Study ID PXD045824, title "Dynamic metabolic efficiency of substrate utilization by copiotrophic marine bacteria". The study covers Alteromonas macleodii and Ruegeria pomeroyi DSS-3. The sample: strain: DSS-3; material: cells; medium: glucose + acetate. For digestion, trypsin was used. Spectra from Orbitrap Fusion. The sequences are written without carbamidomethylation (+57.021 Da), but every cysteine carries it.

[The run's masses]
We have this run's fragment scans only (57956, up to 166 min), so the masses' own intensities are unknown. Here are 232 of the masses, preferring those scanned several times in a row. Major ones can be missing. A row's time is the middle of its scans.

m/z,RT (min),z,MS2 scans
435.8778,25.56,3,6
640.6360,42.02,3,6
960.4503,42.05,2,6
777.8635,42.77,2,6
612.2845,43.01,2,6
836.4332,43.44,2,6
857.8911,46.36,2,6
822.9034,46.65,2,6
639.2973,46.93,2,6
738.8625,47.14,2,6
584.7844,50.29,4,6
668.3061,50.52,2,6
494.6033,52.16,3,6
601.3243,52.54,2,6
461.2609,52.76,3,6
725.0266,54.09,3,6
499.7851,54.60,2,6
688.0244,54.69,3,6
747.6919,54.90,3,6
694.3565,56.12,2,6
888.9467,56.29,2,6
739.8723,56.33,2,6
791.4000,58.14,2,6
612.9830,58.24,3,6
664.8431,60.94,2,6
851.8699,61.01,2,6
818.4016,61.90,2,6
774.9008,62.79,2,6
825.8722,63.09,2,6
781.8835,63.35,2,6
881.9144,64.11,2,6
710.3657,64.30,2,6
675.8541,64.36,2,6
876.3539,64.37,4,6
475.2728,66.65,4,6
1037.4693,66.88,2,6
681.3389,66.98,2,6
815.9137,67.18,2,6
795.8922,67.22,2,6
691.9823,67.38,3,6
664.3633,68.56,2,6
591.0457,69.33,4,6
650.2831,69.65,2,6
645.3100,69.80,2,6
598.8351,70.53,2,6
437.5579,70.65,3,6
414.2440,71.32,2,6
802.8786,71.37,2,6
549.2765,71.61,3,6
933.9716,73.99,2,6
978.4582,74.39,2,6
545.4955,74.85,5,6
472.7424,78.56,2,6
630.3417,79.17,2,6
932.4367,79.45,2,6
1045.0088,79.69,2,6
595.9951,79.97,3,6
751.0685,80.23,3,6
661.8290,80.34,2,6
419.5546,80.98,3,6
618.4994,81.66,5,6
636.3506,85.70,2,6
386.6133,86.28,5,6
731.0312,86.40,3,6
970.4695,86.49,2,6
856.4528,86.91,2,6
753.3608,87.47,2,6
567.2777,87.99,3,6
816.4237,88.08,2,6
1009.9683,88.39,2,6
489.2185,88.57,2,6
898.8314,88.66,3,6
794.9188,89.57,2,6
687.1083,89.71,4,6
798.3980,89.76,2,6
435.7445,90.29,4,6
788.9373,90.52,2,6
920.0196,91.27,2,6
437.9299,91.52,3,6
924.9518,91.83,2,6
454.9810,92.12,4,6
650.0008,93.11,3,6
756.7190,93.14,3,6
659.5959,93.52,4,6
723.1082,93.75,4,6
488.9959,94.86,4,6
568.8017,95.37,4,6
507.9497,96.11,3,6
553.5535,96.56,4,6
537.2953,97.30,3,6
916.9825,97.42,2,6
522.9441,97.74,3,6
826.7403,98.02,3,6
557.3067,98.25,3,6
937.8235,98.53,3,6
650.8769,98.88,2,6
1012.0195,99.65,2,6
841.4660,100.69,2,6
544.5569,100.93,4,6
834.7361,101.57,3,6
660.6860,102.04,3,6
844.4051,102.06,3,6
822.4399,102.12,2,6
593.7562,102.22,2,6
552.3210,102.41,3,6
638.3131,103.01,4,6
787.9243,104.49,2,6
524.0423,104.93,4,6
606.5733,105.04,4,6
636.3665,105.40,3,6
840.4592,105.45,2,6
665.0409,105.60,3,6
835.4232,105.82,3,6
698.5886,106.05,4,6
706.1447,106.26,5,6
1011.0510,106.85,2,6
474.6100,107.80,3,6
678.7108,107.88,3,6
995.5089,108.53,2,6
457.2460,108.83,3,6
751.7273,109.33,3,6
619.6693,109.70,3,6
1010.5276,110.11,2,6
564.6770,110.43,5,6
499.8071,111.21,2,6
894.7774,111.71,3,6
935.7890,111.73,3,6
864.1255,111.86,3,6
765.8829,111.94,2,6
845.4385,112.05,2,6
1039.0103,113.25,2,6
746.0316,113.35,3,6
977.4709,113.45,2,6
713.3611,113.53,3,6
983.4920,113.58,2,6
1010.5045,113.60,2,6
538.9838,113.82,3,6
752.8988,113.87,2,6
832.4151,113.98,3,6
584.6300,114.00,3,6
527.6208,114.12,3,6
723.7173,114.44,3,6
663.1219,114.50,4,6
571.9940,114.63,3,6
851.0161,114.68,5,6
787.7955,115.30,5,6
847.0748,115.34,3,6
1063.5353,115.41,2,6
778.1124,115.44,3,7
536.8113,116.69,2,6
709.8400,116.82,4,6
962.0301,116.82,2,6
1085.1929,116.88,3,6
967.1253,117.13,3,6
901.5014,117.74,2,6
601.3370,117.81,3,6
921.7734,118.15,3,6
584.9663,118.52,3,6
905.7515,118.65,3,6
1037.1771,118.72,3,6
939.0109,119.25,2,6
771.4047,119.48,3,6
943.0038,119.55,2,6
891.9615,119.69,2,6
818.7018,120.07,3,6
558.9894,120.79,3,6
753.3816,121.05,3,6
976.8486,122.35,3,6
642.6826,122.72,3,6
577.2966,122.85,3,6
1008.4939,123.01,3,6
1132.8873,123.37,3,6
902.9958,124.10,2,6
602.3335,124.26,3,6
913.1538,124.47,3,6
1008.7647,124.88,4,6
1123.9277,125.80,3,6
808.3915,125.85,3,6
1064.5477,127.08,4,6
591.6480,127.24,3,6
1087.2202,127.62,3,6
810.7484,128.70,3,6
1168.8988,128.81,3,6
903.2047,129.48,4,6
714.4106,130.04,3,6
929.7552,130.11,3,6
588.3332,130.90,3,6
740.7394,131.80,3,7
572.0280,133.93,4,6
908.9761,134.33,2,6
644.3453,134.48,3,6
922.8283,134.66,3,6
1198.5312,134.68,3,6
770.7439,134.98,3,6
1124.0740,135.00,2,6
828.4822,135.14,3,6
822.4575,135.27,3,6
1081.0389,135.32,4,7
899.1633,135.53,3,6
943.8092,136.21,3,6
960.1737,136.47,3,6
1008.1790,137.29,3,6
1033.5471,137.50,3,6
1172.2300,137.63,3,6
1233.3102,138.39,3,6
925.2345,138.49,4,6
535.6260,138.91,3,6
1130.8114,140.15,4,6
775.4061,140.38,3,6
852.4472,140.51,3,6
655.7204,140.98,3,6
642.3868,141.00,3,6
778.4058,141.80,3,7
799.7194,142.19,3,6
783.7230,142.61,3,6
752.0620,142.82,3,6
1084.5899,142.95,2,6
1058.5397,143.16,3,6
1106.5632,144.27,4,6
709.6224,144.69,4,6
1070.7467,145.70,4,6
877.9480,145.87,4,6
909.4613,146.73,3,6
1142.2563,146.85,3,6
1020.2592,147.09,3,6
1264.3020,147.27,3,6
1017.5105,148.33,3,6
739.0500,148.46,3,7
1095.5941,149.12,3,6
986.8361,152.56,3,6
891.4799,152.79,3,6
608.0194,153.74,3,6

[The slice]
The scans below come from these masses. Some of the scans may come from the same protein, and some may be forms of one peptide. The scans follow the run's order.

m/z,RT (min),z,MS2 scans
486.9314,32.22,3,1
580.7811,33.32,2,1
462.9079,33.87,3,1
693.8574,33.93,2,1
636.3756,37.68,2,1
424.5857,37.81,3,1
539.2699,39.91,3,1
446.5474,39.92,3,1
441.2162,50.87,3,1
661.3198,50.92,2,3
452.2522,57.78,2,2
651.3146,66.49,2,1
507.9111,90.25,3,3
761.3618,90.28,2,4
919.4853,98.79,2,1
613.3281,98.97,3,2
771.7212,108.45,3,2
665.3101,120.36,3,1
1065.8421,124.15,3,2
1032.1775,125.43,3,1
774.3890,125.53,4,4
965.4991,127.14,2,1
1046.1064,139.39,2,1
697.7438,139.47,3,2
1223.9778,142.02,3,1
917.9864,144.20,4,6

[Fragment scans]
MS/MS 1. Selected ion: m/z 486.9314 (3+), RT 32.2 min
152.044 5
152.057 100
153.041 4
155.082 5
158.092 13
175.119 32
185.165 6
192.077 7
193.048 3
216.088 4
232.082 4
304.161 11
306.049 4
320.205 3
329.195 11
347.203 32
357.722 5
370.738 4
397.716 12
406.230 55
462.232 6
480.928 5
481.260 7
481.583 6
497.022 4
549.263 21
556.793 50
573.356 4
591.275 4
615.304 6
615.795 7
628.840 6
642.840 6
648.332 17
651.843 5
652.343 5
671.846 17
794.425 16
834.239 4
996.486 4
Top candidate: VLRNRGDVSDATR, probability 0.99
Explained peaks: y1-NH3 (158.092); y1 (175.119); a2 (185.165); b5(2+) (320.205); y3-H2O (329.195); y3 (347.203); b7-NH3(2+) (397.716); b7(2+) (406.230); y4 (462.232); prec-H2O(3+) (480.928); prec-NH3(3+) (481.260); y5 (549.263); b10(2+) (556.793); y11-NH3(2+) (615.304); b12(2+) (642.840); y6 (648.332); y12-NH3(2+) (671.846); b7-NH3 (794.425)

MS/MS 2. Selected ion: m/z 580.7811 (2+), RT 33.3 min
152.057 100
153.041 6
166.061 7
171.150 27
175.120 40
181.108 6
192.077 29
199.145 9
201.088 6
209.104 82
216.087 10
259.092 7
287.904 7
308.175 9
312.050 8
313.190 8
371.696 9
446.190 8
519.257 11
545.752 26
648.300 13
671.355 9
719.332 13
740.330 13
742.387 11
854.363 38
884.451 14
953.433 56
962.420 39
Top candidate: VVNEAQ(+0.98)GEASR, probability 0.98
Explained peaks: a2 (171.150); y1 (175.120); b2 (199.145); b3 (313.190); y5 (519.257); y6 (648.300); y7 (719.332); y9 (962.420)

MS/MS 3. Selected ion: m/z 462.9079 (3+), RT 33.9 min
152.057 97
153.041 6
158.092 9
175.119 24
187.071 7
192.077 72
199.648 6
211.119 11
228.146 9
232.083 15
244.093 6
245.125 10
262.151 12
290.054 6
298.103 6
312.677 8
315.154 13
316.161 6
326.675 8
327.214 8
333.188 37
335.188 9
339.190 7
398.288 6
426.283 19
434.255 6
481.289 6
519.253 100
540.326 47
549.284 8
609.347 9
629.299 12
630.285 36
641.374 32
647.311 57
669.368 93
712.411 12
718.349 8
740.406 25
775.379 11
Top candidate: ARVVNEAQGEASR, probability 0.99
Explained peaks: y1-NH3 (158.092); y1 (175.119); int. GE (187.071); b2-NH3 (211.119); b2 (228.146); int. NE (244.093); y2-NH3 (245.125); y2 (262.151); y6-H2O(2+) (315.154); y3-NH3 (316.161); b6-NH3(2+) (326.675); b3 (327.214); y3 (333.188); b6(2+) (335.188); a4 (398.288); b4 (426.283); y5 (519.253); b5 (540.326); y6-H2O (629.299); y6-NH3 (630.285); a6 (641.374); y6 (647.311); b6 (669.368); a7 (712.411); y7 (718.349); b7 (740.406)

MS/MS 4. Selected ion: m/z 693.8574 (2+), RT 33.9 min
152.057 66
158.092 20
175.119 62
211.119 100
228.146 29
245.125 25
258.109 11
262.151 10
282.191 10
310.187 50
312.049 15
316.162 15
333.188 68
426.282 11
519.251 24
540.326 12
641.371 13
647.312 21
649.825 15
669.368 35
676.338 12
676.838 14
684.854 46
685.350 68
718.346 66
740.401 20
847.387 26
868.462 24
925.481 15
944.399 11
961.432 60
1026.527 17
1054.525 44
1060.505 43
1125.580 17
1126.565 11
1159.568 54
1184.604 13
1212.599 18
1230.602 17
The same neutral mass as scan 3, in a different charge state and at about the same time. The peaks in common include scan 3's b6, b7, y1, y2, y3, y5, y6 and y7.
Top candidate: ARVVNEAQGEASR, probability 0.99
Explained peaks: y1-NH3 (158.092); y1 (175.119); b2-NH3 (211.119); b2 (228.146); y2-NH3 (245.125); int. GEA (258.109); y2 (262.151); b3-NH3 (310.187); y3-NH3 (316.162); y3 (333.188); b4 (426.282); y5 (519.251); b5 (540.326); a6 (641.371); y6 (647.312); y12-NH3(2+) (649.825); b6 (669.368); prec-H2O(2+) (684.854); prec-NH3(2+) (685.350); y7 (718.346); b7 (740.401); y8 (847.387); b8 (868.462); b9 (925.481); y9-NH3 (944.399); y9 (961.432); a10 (1026.527); b10 (1054.525); y10 (1060.505); y11 (1159.568); a12 (1184.604); b12 (1212.599)

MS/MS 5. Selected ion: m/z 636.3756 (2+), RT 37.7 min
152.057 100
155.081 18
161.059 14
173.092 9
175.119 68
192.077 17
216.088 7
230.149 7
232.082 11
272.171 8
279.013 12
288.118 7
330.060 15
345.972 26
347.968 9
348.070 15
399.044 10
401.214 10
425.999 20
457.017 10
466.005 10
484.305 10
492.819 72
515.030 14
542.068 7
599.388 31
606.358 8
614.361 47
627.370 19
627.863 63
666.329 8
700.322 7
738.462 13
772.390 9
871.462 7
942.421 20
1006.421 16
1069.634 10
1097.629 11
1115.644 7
Top candidate: TADTKRPLTLR, probability 0.90
Explained peaks: b2-H2O (155.081); b2 (173.092); y1 (175.119); int. TK (230.149); b3 (288.118); y8-NH3(2+) (484.305); y8(2+) (492.819); y5 (599.388); prec-H2O(2+) (627.370); prec-NH3(2+) (627.863); y6-NH3 (738.462); a10 (1069.634); b10 (1097.629)

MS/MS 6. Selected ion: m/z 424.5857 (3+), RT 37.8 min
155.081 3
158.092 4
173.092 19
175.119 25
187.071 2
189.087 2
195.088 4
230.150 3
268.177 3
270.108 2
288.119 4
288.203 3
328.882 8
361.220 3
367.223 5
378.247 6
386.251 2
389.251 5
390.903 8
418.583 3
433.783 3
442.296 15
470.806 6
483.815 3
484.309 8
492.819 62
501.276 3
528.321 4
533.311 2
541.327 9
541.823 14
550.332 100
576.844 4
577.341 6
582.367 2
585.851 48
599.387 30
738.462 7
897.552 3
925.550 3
Same neutral mass as scan 5, in a different charge state and at about the same time. Shared peaks include that scan's b2, b3, y1, y5 and y8(2+).
Top candidate: TADTKRPLTLR, probability 0.99
Explained peaks: b2-H2O (155.081); y1-NH3 (158.092); b2 (173.092); y1 (175.119); int. AD (187.071); int. TK (230.150); b3-H2O (270.108); b3 (288.119); y2 (288.203); y8(3+) (328.882); y9(3+) (367.223); y6(2+) (378.247); int. TKR (386.251); y3 (389.251); y10(3+) (390.903); prec-H2O(3+) (418.583); y7-NH3(2+) (433.783); y7(2+) (442.296); y8-H2O(2+) (483.815); y8-NH3(2+) (484.309); y8(2+) (492.819); int. DTKR (501.276); y9-H2O(2+) (541.327); y9-NH3(2+) (541.823); y9(2+) (550.332); y10-H2O(2+) (576.844); y10-NH3(2+) (577.341); y10(2+) (585.851); y5 (599.387); y6-NH3 (738.462)

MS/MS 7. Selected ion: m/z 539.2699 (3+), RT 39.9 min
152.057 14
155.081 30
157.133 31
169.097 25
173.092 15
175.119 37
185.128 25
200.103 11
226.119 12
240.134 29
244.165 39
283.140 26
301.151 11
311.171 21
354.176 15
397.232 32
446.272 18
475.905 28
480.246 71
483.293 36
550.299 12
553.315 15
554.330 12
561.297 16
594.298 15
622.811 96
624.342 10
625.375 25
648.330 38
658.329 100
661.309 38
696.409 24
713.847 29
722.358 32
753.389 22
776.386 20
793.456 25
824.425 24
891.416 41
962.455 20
Top candidate: ATQAGIDAARPGATCR, probability 0.90
Explained peaks: b2-H2O (155.081); b2 (173.092); y1 (175.119); int. QA (200.103); int. PGA (226.119); b3-H2O (283.140); b3 (301.151); b4-H2O (354.176); y9(2+) (480.246); y11(2+) (594.298); y12(2+) (622.811); y13(2+) (658.329); y6 (661.309); y14-NH3(2+) (713.847); y14(2+) (722.358)

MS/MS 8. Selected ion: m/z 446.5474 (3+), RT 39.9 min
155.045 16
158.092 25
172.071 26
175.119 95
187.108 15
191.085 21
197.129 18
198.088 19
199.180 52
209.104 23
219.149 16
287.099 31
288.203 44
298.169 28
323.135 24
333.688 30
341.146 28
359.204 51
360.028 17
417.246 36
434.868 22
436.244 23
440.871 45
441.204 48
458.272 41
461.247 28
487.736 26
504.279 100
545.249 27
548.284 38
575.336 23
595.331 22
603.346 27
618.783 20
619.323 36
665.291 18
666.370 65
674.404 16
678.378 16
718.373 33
Top candidate: GREM(+15.99)TQAMLER, probability 0.90
Explained peaks: y1-NH3 (158.092); y1 (175.119); y3 (417.246); prec-NH3(3+) (440.871); prec-NH3(3+)+i (441.204); y4 (548.284); y5 (619.323)
Likely interfering peptide: GNDVSELR (2+, m/z 445.22): b2 (172.071); b3 (287.099); y2 (288.203); y4 (504.279); y5 (603.346); y6 (718.373)

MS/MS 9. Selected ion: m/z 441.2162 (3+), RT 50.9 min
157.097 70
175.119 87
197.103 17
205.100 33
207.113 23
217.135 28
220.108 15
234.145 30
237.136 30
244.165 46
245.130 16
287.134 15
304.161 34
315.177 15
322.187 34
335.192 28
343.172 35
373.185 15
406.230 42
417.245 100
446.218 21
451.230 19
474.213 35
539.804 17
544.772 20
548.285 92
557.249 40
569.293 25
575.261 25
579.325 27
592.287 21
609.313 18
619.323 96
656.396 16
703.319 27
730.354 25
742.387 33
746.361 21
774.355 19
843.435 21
Against scan 8, the neutral mass is about 15.99 Da lighter. The peaks in common include scan 8's y1, y3, y4 and y5.
Top candidate: GREMTQAMLER, probability 0.99
Explained peaks: y1 (175.119); b2-NH3 (197.103); int. ML-CO (217.135); int. ML (245.130); y2-NH3 (287.134); y2 (304.161); a3 (315.177); b3 (343.172); y3 (417.245); a4 (446.218); b4 (474.213); y4 (548.285); b5-H2O (557.249); b5 (575.261); y5 (619.323); b6 (703.319); y6-NH3 (730.354); a7 (746.361); b7 (774.355)
Likely interfering peptide: TMGSTTYKEFR (3+, m/z 440.88): y2 (322.187); y3 (451.230); y4 (579.325); y5 (742.387); y6 (843.435)

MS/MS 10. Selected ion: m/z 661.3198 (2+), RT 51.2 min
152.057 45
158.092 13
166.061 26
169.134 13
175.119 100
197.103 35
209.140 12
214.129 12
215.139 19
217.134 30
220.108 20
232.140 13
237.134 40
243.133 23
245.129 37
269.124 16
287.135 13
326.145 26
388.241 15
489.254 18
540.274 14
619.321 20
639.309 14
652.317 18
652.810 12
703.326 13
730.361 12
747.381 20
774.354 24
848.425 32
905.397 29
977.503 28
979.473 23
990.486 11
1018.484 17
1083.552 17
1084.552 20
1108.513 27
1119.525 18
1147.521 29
The same neutral mass as scan 9, in a different charge state and at about the same time. The peaks in common include that scan's b6, b7, y1 and y5.
Top candidate: GREMTQAMLER, probability 0.99
Explained peaks: y1-NH3 (158.092); y1 (175.119); b2-NH3 (197.103); b2 (214.129); int. LE-CO (215.139); int. LE (243.133); y2-NH3 (287.135); b3-NH3 (326.145); y5 (619.321); prec-H2O(2+) (652.317); prec-NH3(2+) (652.810); b6 (703.326); y6-NH3 (730.361); y6 (747.381); b7 (774.354); y7 (848.425); b8 (905.397); y8 (979.473); a9 (990.486); b9 (1018.484); y9 (1108.513); a10 (1119.525); b10 (1147.521)

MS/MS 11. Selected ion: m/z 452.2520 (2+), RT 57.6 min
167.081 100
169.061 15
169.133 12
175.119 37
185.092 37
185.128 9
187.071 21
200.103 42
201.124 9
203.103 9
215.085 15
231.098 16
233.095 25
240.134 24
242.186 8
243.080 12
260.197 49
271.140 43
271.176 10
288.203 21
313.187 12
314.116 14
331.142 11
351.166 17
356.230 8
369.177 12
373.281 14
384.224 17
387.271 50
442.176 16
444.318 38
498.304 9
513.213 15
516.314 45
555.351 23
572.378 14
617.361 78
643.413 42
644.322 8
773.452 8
Top candidate: EMAQAILK, probability 0.99
Explained peaks: a2 (233.095); y2-H2O (242.186); b2-H2O (243.080); y2 (260.197); int. AQA (271.140); int. QAI (313.187); b3-H2O (314.116); int. MAQ (331.142); y3 (373.281); int. AQAI (384.224); b4-H2O (442.176); y4 (444.318); b5-H2O (513.213); y5-NH3 (555.351); y5 (572.378); y6 (643.413)

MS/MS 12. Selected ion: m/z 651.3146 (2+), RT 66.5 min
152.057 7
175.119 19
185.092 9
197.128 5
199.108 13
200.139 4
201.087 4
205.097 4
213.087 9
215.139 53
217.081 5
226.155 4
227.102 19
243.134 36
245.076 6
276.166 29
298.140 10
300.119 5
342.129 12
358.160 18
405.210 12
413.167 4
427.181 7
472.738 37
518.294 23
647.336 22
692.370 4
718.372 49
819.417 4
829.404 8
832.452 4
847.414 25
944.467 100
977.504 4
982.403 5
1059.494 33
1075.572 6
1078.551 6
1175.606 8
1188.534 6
Top candidate: LEDPEAEIETR, probability 0.99
Explained peaks: y1 (175.119); int. DP-CO (185.092); int. PE-CO (199.108); int. EA (201.087); int. DP (213.087); a2 (215.139); int. ED-CO (217.081); int. PE (227.102); b2 (243.134); int. ED (245.076); y2 (276.166); int. PEA (298.140); int. EDP (342.129); b3 (358.160); y3 (405.210); int. DPEA (413.167); int. PEAE (427.181); y8(2+) (472.738); y4 (518.294); y5 (647.336); y6 (718.372); y7-H2O (829.404); y7 (847.414); y8 (944.467); y9 (1059.494); y10 (1188.534)

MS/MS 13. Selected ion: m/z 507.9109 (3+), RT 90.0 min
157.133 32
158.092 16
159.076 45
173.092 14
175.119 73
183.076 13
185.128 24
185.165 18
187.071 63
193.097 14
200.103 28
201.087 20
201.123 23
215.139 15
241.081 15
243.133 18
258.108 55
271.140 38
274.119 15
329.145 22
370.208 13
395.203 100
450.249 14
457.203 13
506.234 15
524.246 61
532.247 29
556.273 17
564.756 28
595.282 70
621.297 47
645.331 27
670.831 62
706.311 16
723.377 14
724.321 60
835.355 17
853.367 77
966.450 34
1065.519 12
Top candidate: GEAAQVLEEAEGYR, probability 0.99
Explained peaks: y1-NH3 (158.092); a2 (159.076); int. EA-CO (173.092); y1 (175.119); int. EA-H2O (183.076); b2 (187.071); int. AQ (200.103); int. EA (201.087); int. LE-CO (215.139); int. LE (243.133); b3 (258.108); int. AAQ (271.140); b4 (329.145); int. AAQV (370.208); y3 (395.203); b5 (457.203); y4-H2O (506.234); y4 (524.246); b6 (556.273); y5 (595.282); y6-H2O (706.311); y6 (724.321); y7-H2O (835.355); y7 (853.367); y8 (966.450); y9 (1065.519)

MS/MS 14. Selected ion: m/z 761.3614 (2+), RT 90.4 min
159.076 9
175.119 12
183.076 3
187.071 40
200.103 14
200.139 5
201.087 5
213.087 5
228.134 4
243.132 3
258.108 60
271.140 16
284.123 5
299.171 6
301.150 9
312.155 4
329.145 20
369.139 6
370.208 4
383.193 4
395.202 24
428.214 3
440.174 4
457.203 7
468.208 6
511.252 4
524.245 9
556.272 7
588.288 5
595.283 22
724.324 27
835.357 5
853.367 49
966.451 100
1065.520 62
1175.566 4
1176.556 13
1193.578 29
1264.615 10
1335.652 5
Same neutral mass as scan 13, at another charge and at about the same time. The peaks in common include that scan's y1, y3, y4, y5, y6, y7, y8 and y9.
Top candidate: GEAAQVLEEAEGYR, probability 0.99
Explained peaks: a2 (159.076); y1 (175.119); int. EA-H2O (183.076); b2 (187.071); int. AQ (200.103); int. QV-CO (200.139); int. EA (201.087); int. QV (228.134); int. LE (243.132); b3 (258.108); int. AAQ (271.140); int. AQV (299.171); a4 (301.150); b4 (329.145); int. AAQV (370.208); y3 (395.202); b5-NH3 (440.174); b5 (457.203); y4 (524.245); b6 (556.272); y10-H2O(2+) (588.288); y5 (595.283); y6 (724.324); y7-H2O (835.357); y7 (853.367); y8 (966.451); y9 (1065.520); y10-H2O (1175.566); y10-NH3 (1176.556); y10 (1193.578); y11 (1264.615); y12 (1335.652)

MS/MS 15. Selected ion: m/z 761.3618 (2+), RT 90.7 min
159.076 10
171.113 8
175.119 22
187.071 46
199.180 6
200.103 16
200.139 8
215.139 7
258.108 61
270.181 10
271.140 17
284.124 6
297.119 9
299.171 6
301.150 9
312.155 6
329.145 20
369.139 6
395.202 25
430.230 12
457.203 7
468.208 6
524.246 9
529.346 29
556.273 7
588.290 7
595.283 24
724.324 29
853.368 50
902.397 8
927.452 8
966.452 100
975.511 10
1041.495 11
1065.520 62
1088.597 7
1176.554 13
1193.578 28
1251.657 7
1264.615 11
Same precursor as scan 14 and at about the same time. Recurring here: scan 14's y4, y5, y6, y7, y8, y9, y10 and y11.
Top candidate: GEAAQVLEEAEGYR, probability 0.99
Explained peaks: a2 (159.076); y1 (175.119); b2 (187.071); int. AQ (200.103); b3 (258.108); int. AAQ (271.140); int. AQV (299.171); a4 (301.150); b4 (329.145); y3 (395.202); b5 (457.203); y4 (524.246); b6 (556.273); y10-H2O(2+) (588.290); y5 (595.283); y6 (724.324); y7 (853.368); y8 (966.452); y9 (1065.520); y10-NH3 (1176.554); y10 (1193.578); y11 (1264.615)

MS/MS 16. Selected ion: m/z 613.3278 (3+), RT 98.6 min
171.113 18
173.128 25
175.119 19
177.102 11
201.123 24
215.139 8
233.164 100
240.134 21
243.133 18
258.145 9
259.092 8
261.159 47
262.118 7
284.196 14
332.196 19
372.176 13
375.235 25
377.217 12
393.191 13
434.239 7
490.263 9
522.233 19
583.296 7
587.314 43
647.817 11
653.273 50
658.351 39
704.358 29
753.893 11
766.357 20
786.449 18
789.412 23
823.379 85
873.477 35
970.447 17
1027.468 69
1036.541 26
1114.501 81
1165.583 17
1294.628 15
Top candidate: FLAVLEEYSKAPDVTR, probability 0.99
Explained peaks: int. AV (171.113); y1 (175.119); int. LE-CO (215.139); a2 (233.164); int. LE (243.133); int. EE (259.092); b2 (261.159); int. LAV (284.196); b3 (332.196); int. LEE (372.176); y3 (375.235); y4 (490.263); y10(2+) (583.296); y5 (587.314); y11(2+) (647.817); y6 (658.351); y12(2+) (704.358); y13(2+) (753.893); y7 (786.449); y14(2+) (789.412); y8 (873.477); y9 (1036.541); y10 (1165.583); y11 (1294.628)
Likely interfering peptide: ISGFGLMEMSR (2+, m/z 614.30): b2 (201.123); b3 (258.145); y3 (393.191); y4 (522.233); y5 (653.273); y6 (766.357); y7 (823.379); y8 (970.447); y9 (1027.468); y10 (1114.501)

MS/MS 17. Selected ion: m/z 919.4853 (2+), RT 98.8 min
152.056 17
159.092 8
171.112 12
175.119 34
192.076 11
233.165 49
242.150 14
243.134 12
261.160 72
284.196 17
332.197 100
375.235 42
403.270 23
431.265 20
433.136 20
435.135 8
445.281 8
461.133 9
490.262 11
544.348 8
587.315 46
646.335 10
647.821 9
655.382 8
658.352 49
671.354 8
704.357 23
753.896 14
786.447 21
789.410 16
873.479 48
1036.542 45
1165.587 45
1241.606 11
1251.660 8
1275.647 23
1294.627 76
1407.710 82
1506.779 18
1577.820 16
Same neutral mass as scan 16, at another charge and at about the same time. The peaks in common include that scan's y8, y9, y10, y11, y11(2+), y12(2+), y13(2+) and y14(2+).
Top candidate: FLAVLEEYSKAPDVTR, probability 0.99
Explained peaks: int. AV (171.112); y1 (175.119); a2 (233.165); int. LE (243.134); b2 (261.160); int. LAV (284.196); b3 (332.197); y3 (375.235); a4 (403.270); b4 (431.265); y4 (490.262); b5 (544.348); y5 (587.315); y11(2+) (647.821); b6-H2O (655.382); y6 (658.352); y12(2+) (704.357); y13(2+) (753.896); y7 (786.447); y14(2+) (789.410); y8 (873.479); y9 (1036.542); y10 (1165.587); b11 (1251.660); y11 (1294.627); y12 (1407.710); y13 (1506.779); y14 (1577.820)

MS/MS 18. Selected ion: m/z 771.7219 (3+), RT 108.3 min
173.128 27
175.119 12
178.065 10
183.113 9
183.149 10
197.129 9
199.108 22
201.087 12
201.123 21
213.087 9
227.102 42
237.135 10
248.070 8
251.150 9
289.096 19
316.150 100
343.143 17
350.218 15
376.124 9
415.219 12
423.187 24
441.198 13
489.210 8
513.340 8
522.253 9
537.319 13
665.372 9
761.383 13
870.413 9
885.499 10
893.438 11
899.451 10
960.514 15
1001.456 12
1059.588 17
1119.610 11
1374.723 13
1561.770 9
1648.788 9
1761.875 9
Top candidate: LSCQIEAHPDLDGLVLHVPEA, probability 0.90
Explained peaks: a2 (173.128); b2-H2O (183.113); int. VP (197.129); int. PE-CO (199.108); y2-H2O (201.087); b2 (201.123); int. PD (213.087); int. PE (227.102); int. HV (237.135); int. SC (248.070); int. LH (251.150); int. CQ (289.096); y3 (316.150); b3-H2O (343.143); int. VLH (350.218); y4 (415.219); int. PDLD (441.198); b4 (489.210); y6 (665.372); y13 (1374.723); b15 (1648.788); b16 (1761.875)

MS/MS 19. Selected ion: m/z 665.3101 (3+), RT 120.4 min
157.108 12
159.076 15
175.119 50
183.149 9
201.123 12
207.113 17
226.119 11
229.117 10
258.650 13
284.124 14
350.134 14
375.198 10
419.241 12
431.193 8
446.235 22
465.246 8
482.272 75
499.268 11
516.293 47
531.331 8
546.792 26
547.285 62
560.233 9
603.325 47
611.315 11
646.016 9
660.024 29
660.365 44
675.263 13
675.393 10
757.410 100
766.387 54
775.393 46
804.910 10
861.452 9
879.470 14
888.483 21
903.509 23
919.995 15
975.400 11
Top candidate: TGAPGEFEDAMLDITAAER, probability 0.99
Explained peaks: y1-H2O (157.108); b2 (159.076); y1 (175.119); int. GAP (226.119); int. PGE (284.124); y3 (375.198); int. PGEF (431.193); y4 (446.235); y5 (547.285); int. PGEFE (560.233); y6 (660.365); int. PGEFED (675.263); y7 (775.393); y8 (888.483); b10 (975.400)
Likely interfering peptide: GLNAQWTDGGLLYSPPFR (3+, m/z 664.67): y3 (419.241); y4 (516.293); y5 (603.325); y6 (766.387); y7 (879.470)

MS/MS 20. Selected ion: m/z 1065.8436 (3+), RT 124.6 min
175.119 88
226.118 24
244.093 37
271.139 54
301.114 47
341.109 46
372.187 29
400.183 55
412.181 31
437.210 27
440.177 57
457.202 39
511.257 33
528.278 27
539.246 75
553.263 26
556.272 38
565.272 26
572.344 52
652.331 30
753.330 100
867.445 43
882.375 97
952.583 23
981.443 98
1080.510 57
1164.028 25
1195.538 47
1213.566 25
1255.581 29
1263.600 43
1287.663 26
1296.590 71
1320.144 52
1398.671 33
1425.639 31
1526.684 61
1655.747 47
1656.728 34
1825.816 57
Top candidate: not identified

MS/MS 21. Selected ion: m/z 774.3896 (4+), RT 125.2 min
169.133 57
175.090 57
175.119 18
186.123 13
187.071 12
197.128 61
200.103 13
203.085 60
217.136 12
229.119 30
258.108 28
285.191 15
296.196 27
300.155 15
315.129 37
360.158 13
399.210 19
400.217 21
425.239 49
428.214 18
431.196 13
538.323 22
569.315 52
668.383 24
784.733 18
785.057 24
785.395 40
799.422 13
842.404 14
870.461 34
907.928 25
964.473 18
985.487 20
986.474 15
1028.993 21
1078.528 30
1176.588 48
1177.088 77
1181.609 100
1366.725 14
Top candidate: AMLDAAGIPVVEIMDSDGKPVDAMVGISHR, probability 0.99
Explained peaks: int. PV-CO (169.133); a2 (175.090); y1 (175.119); int. GK (186.123); int. DA (187.071); int. PV (197.128); int. AAG (200.103); b2 (203.085); int. LD (229.119); int. DAA (258.108); int. PVV (296.196); int. LDA (300.155); int. DAAG (315.129); int. MLD (360.158); y3 (399.210); y7(2+) (400.217); int. PVVE (425.239); b4 (431.196); int. PVVEI (538.323); y5 (569.315); y6 (668.383); y22(3+) (784.733); y7 (799.422); y16(2+) (842.404); y8 (870.461); y17(2+) (907.928); y18(2+) (964.473); y9 (985.487); y19(2+) (1028.993); y20(2+) (1078.528); y22(2+) (1176.588); y22(2+)+i (1177.088); y11 (1181.609); y13 (1366.725)

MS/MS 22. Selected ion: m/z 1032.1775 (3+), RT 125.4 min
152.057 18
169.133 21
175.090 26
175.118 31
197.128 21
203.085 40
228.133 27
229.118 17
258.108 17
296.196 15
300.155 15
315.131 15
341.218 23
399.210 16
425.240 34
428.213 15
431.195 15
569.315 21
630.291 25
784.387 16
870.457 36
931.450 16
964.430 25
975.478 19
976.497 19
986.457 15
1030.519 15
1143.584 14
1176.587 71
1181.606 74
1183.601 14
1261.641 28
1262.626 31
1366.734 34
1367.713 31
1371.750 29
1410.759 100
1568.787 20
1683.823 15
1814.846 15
The same neutral mass as scan 21, at another charge and at about the same time. Recurring here: that scan's b4, y1, y3, y5, y8, y11, y13 and y22(2+).
Top candidate: AMLDAAGIPVVEIMDSDGKPVDAMVGISHR, probability 0.90
Explained peaks: int. PV-CO (169.133); a2 (175.090); y1 (175.118); int. PV (197.128); b2 (203.085); int. LD (229.118); int. DAA (258.108); int. PVV (296.196); int. LDA (300.155); int. DAAG (315.131); y3 (399.210); int. PVVE (425.240); b4 (431.195); y5 (569.315); b7 (630.291); y8 (870.457); y22(2+) (1176.587); y11 (1181.606); y24(2+) (1261.641); y13 (1366.734); y15 (1568.787); y16 (1683.823); y17 (1814.846)

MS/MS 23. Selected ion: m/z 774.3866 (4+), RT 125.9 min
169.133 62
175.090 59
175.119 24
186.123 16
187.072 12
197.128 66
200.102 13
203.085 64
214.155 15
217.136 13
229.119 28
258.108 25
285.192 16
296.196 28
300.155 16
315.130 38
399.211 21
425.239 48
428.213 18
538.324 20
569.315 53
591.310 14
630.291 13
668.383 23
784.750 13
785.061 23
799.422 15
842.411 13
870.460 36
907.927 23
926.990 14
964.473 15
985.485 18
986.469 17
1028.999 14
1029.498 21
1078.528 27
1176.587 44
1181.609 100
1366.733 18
The same neutral mass as scan 22, in a different charge state and at about the same time. Shared peaks include that scan's b7, y1, y3, y5, y8, y11, y13 and y22(2+).
Top candidate: AMLDAAGIPVVEIMDSDGKPVDAMVGISHR, probability 0.99
Explained peaks: int. PV-CO (169.133); a2 (175.090); y1 (175.119); int. GK (186.123); int. DA (187.072); int. PV (197.128); int. AAG (200.102); b2 (203.085); int. LD (229.119); int. DAA (258.108); int. PVV (296.196); int. LDA (300.155); int. DAAG (315.130); y3 (399.211); int. PVVE (425.239); int. PVVEI (538.324); y5 (569.315); y11(2+) (591.310); b7 (630.291); y6 (668.383); y7 (799.422); y16(2+) (842.411); y8 (870.460); y17(2+) (907.927); y18(2+) (964.473); y9 (985.485); y19(2+) (1028.999); y19(2+)+i (1029.498); y20(2+) (1078.528); y22(2+) (1176.587); y11 (1181.609); y13 (1366.733)

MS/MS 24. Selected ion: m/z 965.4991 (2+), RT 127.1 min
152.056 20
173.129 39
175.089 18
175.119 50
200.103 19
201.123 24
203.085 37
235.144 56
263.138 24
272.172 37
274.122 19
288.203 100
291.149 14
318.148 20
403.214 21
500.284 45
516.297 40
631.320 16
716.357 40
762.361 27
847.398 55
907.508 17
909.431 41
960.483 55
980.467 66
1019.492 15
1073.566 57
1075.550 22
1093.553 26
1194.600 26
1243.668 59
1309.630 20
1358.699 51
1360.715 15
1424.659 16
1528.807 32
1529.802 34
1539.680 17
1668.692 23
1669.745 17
Top candidate: MAAQGLDGLLLMSEPDLR, probability 0.90
Explained peaks: a2 (175.089); y1 (175.119); int. AQ (200.103); b2 (203.085); b3 (274.122); y2 (288.203); y4 (500.284); y6 (716.357); y7 (847.398); y8 (960.483); y9 (1073.566); y11 (1243.668); y12 (1358.699); y14 (1528.807); y14+i (1529.802)
Likely interfering peptide: VYEDDDTLAFMDIMPR (2+, m/z 965.93): b2 (263.138); y2 (272.172); y3 (403.214); y4 (516.297); y5 (631.320); y6 (762.361); y7 (909.431); y8 (980.467); y9 (1093.553); y10 (1194.600); y11 (1309.630); y12 (1424.659); y13 (1539.680)

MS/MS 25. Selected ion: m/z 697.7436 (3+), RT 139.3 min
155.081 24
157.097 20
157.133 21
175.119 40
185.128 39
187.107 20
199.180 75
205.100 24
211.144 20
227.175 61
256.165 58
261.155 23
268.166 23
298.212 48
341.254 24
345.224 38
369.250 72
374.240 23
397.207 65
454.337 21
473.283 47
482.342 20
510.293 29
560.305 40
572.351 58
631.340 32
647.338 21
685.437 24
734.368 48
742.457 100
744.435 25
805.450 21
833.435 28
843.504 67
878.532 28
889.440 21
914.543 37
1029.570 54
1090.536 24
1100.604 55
Top candidate: LLAALPGLEIADATGLVQGLR, probability 0.99
Explained peaks: int. PG (155.081); int. LA-CO (157.133); y1 (175.119); int. LA (185.128); a2 (199.180); int. LP (211.144); b2 (227.175); int. LAA (256.165); int. LPG (268.166); b3 (298.212); a4 (341.254); y3 (345.224); b4 (369.250); int. PGLE (397.207); y4 (473.283); int. PGLEI (510.293); y5 (572.351); y6 (685.437); y7 (742.457); y16(2+) (805.450); y8 (843.504); b9 (878.532); y9 (914.543); y10 (1029.570); y11 (1100.604)

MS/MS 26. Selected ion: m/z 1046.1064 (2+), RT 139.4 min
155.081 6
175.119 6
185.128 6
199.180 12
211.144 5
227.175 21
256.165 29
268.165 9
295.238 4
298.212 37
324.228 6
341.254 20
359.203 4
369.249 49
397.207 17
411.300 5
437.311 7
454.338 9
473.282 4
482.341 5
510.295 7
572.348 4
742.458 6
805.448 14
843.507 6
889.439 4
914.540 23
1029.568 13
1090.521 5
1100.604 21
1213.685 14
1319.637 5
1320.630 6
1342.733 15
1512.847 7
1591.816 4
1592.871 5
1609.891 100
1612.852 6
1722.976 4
The same neutral mass as scan 25, at another charge and at about the same time. Recurring here: scan 25's y4, y5, y7, y8, y9, y10, y11 and y16(2+).
Top candidate: LLAALPGLEIADATGLVQGLR, probability 0.90
Explained peaks: int. PG (155.081); y1 (175.119); int. LA (185.128); a2 (199.180); int. LP (211.144); b2 (227.175); int. LAA (256.165); int. LPG (268.165); b3 (298.212); a4 (341.254); b4 (369.249); int. PGLE (397.207); y4 (473.282); int. PGLEI (510.295); y5 (572.348); y7 (742.458); y16(2+) (805.448); y8 (843.507); y9 (914.540); y10 (1029.568); y11 (1100.604); y12 (1213.685); y13 (1342.733); y15 (1512.847); y16-NH3 (1592.871); y16 (1609.891); y17 (1722.976)

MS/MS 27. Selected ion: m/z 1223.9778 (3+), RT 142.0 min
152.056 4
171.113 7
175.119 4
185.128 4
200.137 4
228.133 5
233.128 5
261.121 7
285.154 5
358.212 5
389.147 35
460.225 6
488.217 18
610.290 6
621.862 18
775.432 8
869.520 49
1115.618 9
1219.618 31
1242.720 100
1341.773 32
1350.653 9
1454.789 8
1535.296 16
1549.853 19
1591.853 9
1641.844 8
Top candidate: MEQVLGDIDKVILDGEGSGSQGVVPYLPLNELRK at M+1, probability 0.25; MEQVLGDIDKVILDGEGSGSQ(+0.98)GVVPYLPLNELRK, probability 0.20; MEQVLGDIDKVILDSDGAGSQGVVPYLPLNELRK at M+1, probability 0.10
Explained peaks (first sequence): int. LG (171.113); y3-NH3(2+) (200.137); int. QV (228.133); int. PY-CO (233.128); int. PY (261.121); int. QGV (285.154); b3 (389.147); b4 (488.217); y10(2+) (621.862); y7 (869.520); y10 (1242.720); y11 (1341.773); b13 (1454.789)

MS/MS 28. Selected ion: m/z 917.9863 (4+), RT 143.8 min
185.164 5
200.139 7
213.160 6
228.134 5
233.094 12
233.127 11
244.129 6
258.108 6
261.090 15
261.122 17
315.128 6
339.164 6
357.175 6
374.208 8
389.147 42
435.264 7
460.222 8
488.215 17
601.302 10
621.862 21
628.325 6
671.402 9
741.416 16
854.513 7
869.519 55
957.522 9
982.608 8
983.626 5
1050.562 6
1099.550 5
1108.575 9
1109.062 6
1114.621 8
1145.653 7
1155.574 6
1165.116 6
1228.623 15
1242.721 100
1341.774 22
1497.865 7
Top candidate: MEQVLGDIDKVILDGEGSGSQGVVPYLPLNELRK, probability 0.85; MEQVLGDIDKVILDSDGAGSQGVVPYLPLNELRK, probability 0.05
The fragments do not clearly separate these candidates.
Explained peaks (first sequence): int. VL-CO (185.164); y3-NH3(2+) (200.139); int. VL (213.160); int. QV (228.134); a2 (233.094); int. PY-CO (233.127); int. DK (244.129); int. EQ (258.108); b2 (261.090); int. PY (261.122); int. EQV-H2O (339.164); int. EQV (357.175); int. PYL (374.208); b3 (389.147); y7(2+) (435.264); a4 (460.222); b4 (488.215); b5 (601.302); y10(2+) (621.862); y11(2+) (671.402); y7 (869.519); y18(2+) (957.522); y8 (982.608); y20(2+) (1050.562); y21-NH3(2+) (1099.550); y9 (1145.653); b23-H2O(2+) (1155.574); b11 (1228.623); y10 (1242.721); y11 (1341.774); y13 (1497.865)

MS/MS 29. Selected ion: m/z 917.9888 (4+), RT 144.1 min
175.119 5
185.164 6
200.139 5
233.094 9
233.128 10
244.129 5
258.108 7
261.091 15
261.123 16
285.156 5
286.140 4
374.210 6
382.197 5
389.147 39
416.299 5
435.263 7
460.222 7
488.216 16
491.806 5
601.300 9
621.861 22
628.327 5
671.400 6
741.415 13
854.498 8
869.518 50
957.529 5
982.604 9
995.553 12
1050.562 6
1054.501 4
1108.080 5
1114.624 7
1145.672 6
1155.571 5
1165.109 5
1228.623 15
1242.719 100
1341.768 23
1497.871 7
The same precursor as scan 28 and at about the same time. Shared peaks include scan 28's y9, y10, y10(2+), y11, y11(2+), y13, y18(2+) and y20(2+).
Top candidate: MEQVLGDIDKVILDGEGSGSQGVVPYLPLNELRK, probability 0.80; MEQVLGDIDKVILDSDGAGSQGVVPYLPLNELRK, probability 0.10
The fragments do not clearly separate these candidates.
Explained peaks (first sequence): y3-NH3(2+) (200.139); a2 (233.094); int. PY-CO (233.128); int. DK (244.129); int. EQ (258.108); b2 (261.091); int. PY (261.123); int. QGV (285.156); int. LGD (286.140); int. PYL (374.210); b3 (389.147); y3 (416.299); y7(2+) (435.263); a4 (460.222); b4 (488.216); y8(2+) (491.806); b5 (601.300); y10(2+) (621.861); y11(2+) (671.400); y7 (869.518); y18(2+) (957.529); y8 (982.604); y20(2+) (1050.562); y21(2+) (1108.080); y9 (1145.672); b23-H2O(2+) (1155.571); b11 (1228.623); y10 (1242.719); y11 (1341.768); y13 (1497.871)

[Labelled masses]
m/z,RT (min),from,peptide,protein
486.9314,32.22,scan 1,VLRNRGDVSDATR,"Transcriptional regulator, LacI family (Q5LM80)"
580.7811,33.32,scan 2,VVNEAQ(+0.98)GEASR,Protein HflK (Q5LTT3)
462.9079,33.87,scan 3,ARVVNEAQGEASR,Protein HflK (Q5LTT3)
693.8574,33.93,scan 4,ARVVNEAQGEASR,Protein HflK (Q5LTT3)
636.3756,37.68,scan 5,TADTKRPLTLR,"Transcriptional regulator, LacI family (Q5LM80)"
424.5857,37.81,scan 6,TADTKRPLTLR,"Transcriptional regulator, LacI family (Q5LM80)"
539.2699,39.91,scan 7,ATQAGIDAARPGATCR,Aminopeptidase P family protein (A0A850LLN6)
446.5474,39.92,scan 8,GREM(+15.99)TQAMLER,"Transcriptional regulator, LacI family (Q5LM80)"
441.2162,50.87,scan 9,GREMTQAMLER,"Transcriptional regulator, LacI family (Q5LM80)"
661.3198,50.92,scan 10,GREMTQAMLER,"Transcriptional regulator, LacI family (Q5LM80)"
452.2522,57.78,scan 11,EMAQAILK,"Transcriptional regulator, LacI family (Q5LM80)"
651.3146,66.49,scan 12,LEDPEAEIETR,"Transcriptional regulator, LacI family (Q5LM80)"
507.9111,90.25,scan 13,GEAAQVLEEAEGYR,Protein HflK (Q5LTT3)
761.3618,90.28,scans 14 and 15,GEAAQVLEEAEGYR,Protein HflK (Q5LTT3)
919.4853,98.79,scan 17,FLAVLEEYSKAPDVTR,Protein HflK (Q5LTT3)
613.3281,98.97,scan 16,FLAVLEEYSKAPDVTR,Protein HflK (Q5LTT3)
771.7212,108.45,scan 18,LSCQIEAHPDLDGLVLHVPEA,Iron-sulfur cluster-binding protein (Q5LVD6)
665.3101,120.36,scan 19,TGAPGEFEDAMLDITAAER,Iron-sulfur cluster-binding protein (Q5LVD6)
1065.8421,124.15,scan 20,unknown,-
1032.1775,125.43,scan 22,AMLDAAGIPVVEIMDSDGKPVDAMVGISHR,"Transcriptional regulator, LacI family (Q5LM80)"
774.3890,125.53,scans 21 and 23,AMLDAAGIPVVEIMDSDGKPVDAMVGISHR,"Transcriptional regulator, LacI family (Q5LM80)"
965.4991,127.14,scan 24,MAAQGLDGLLLMSEPDLR,Aminopeptidase P family protein (A0A850LLN6)
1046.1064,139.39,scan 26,LLAALPGLEIADATGLVQGLR,Aminopeptidase P family protein (A0A850LLN6)
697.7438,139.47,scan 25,LLAALPGLEIADATGLVQGLR,Aminopeptidase P family protein (A0A850LLN6)
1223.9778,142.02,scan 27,MEQVLGDIDKVILDGEGSGSQGVVPYLPLNELRK at M+1 (only a guess),"Protein HflK (Q5LTT3), if the peptide is right"
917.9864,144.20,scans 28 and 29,MEQVLGDIDKVILDGEGSGSQGVVPYLPLNELRK,Protein HflK (Q5LTT3)

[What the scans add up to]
- Scans 1, 5, 6, 8, 9, 10, 11, 12, 21, 22 and 23: 6 peptides of Transcriptional regulator, LacI family (SPO3684, Q5LM80). These scans cover residues 2-12, 28-40, 139-168, 173-180, 232-242 and 315-325 of its 341 residues.
- Scans 2, 3, 4, 13, 14, 15, 16, 17 and 28: 5 peptides of Protein HflK (SPO1329, Q5LTT3). These scans cover residues 293-335 and 343-376 of its 383 residues. Scans 27 and 29 may belong here too.
- Scans 7, 24, 25 and 26: 3 peptides of Aminopeptidase P family protein (HW564_18825, A0A850LLN6). These scans cover residues 25-42, 139-159 and 281-296 of its 389 residues.
- Scans 18 and 19: 2 peptides of Iron-sulfur cluster-binding protein (SPO0766, Q5LVD6). These scans cover residues 60-78 and 84-104 of its 104 residues.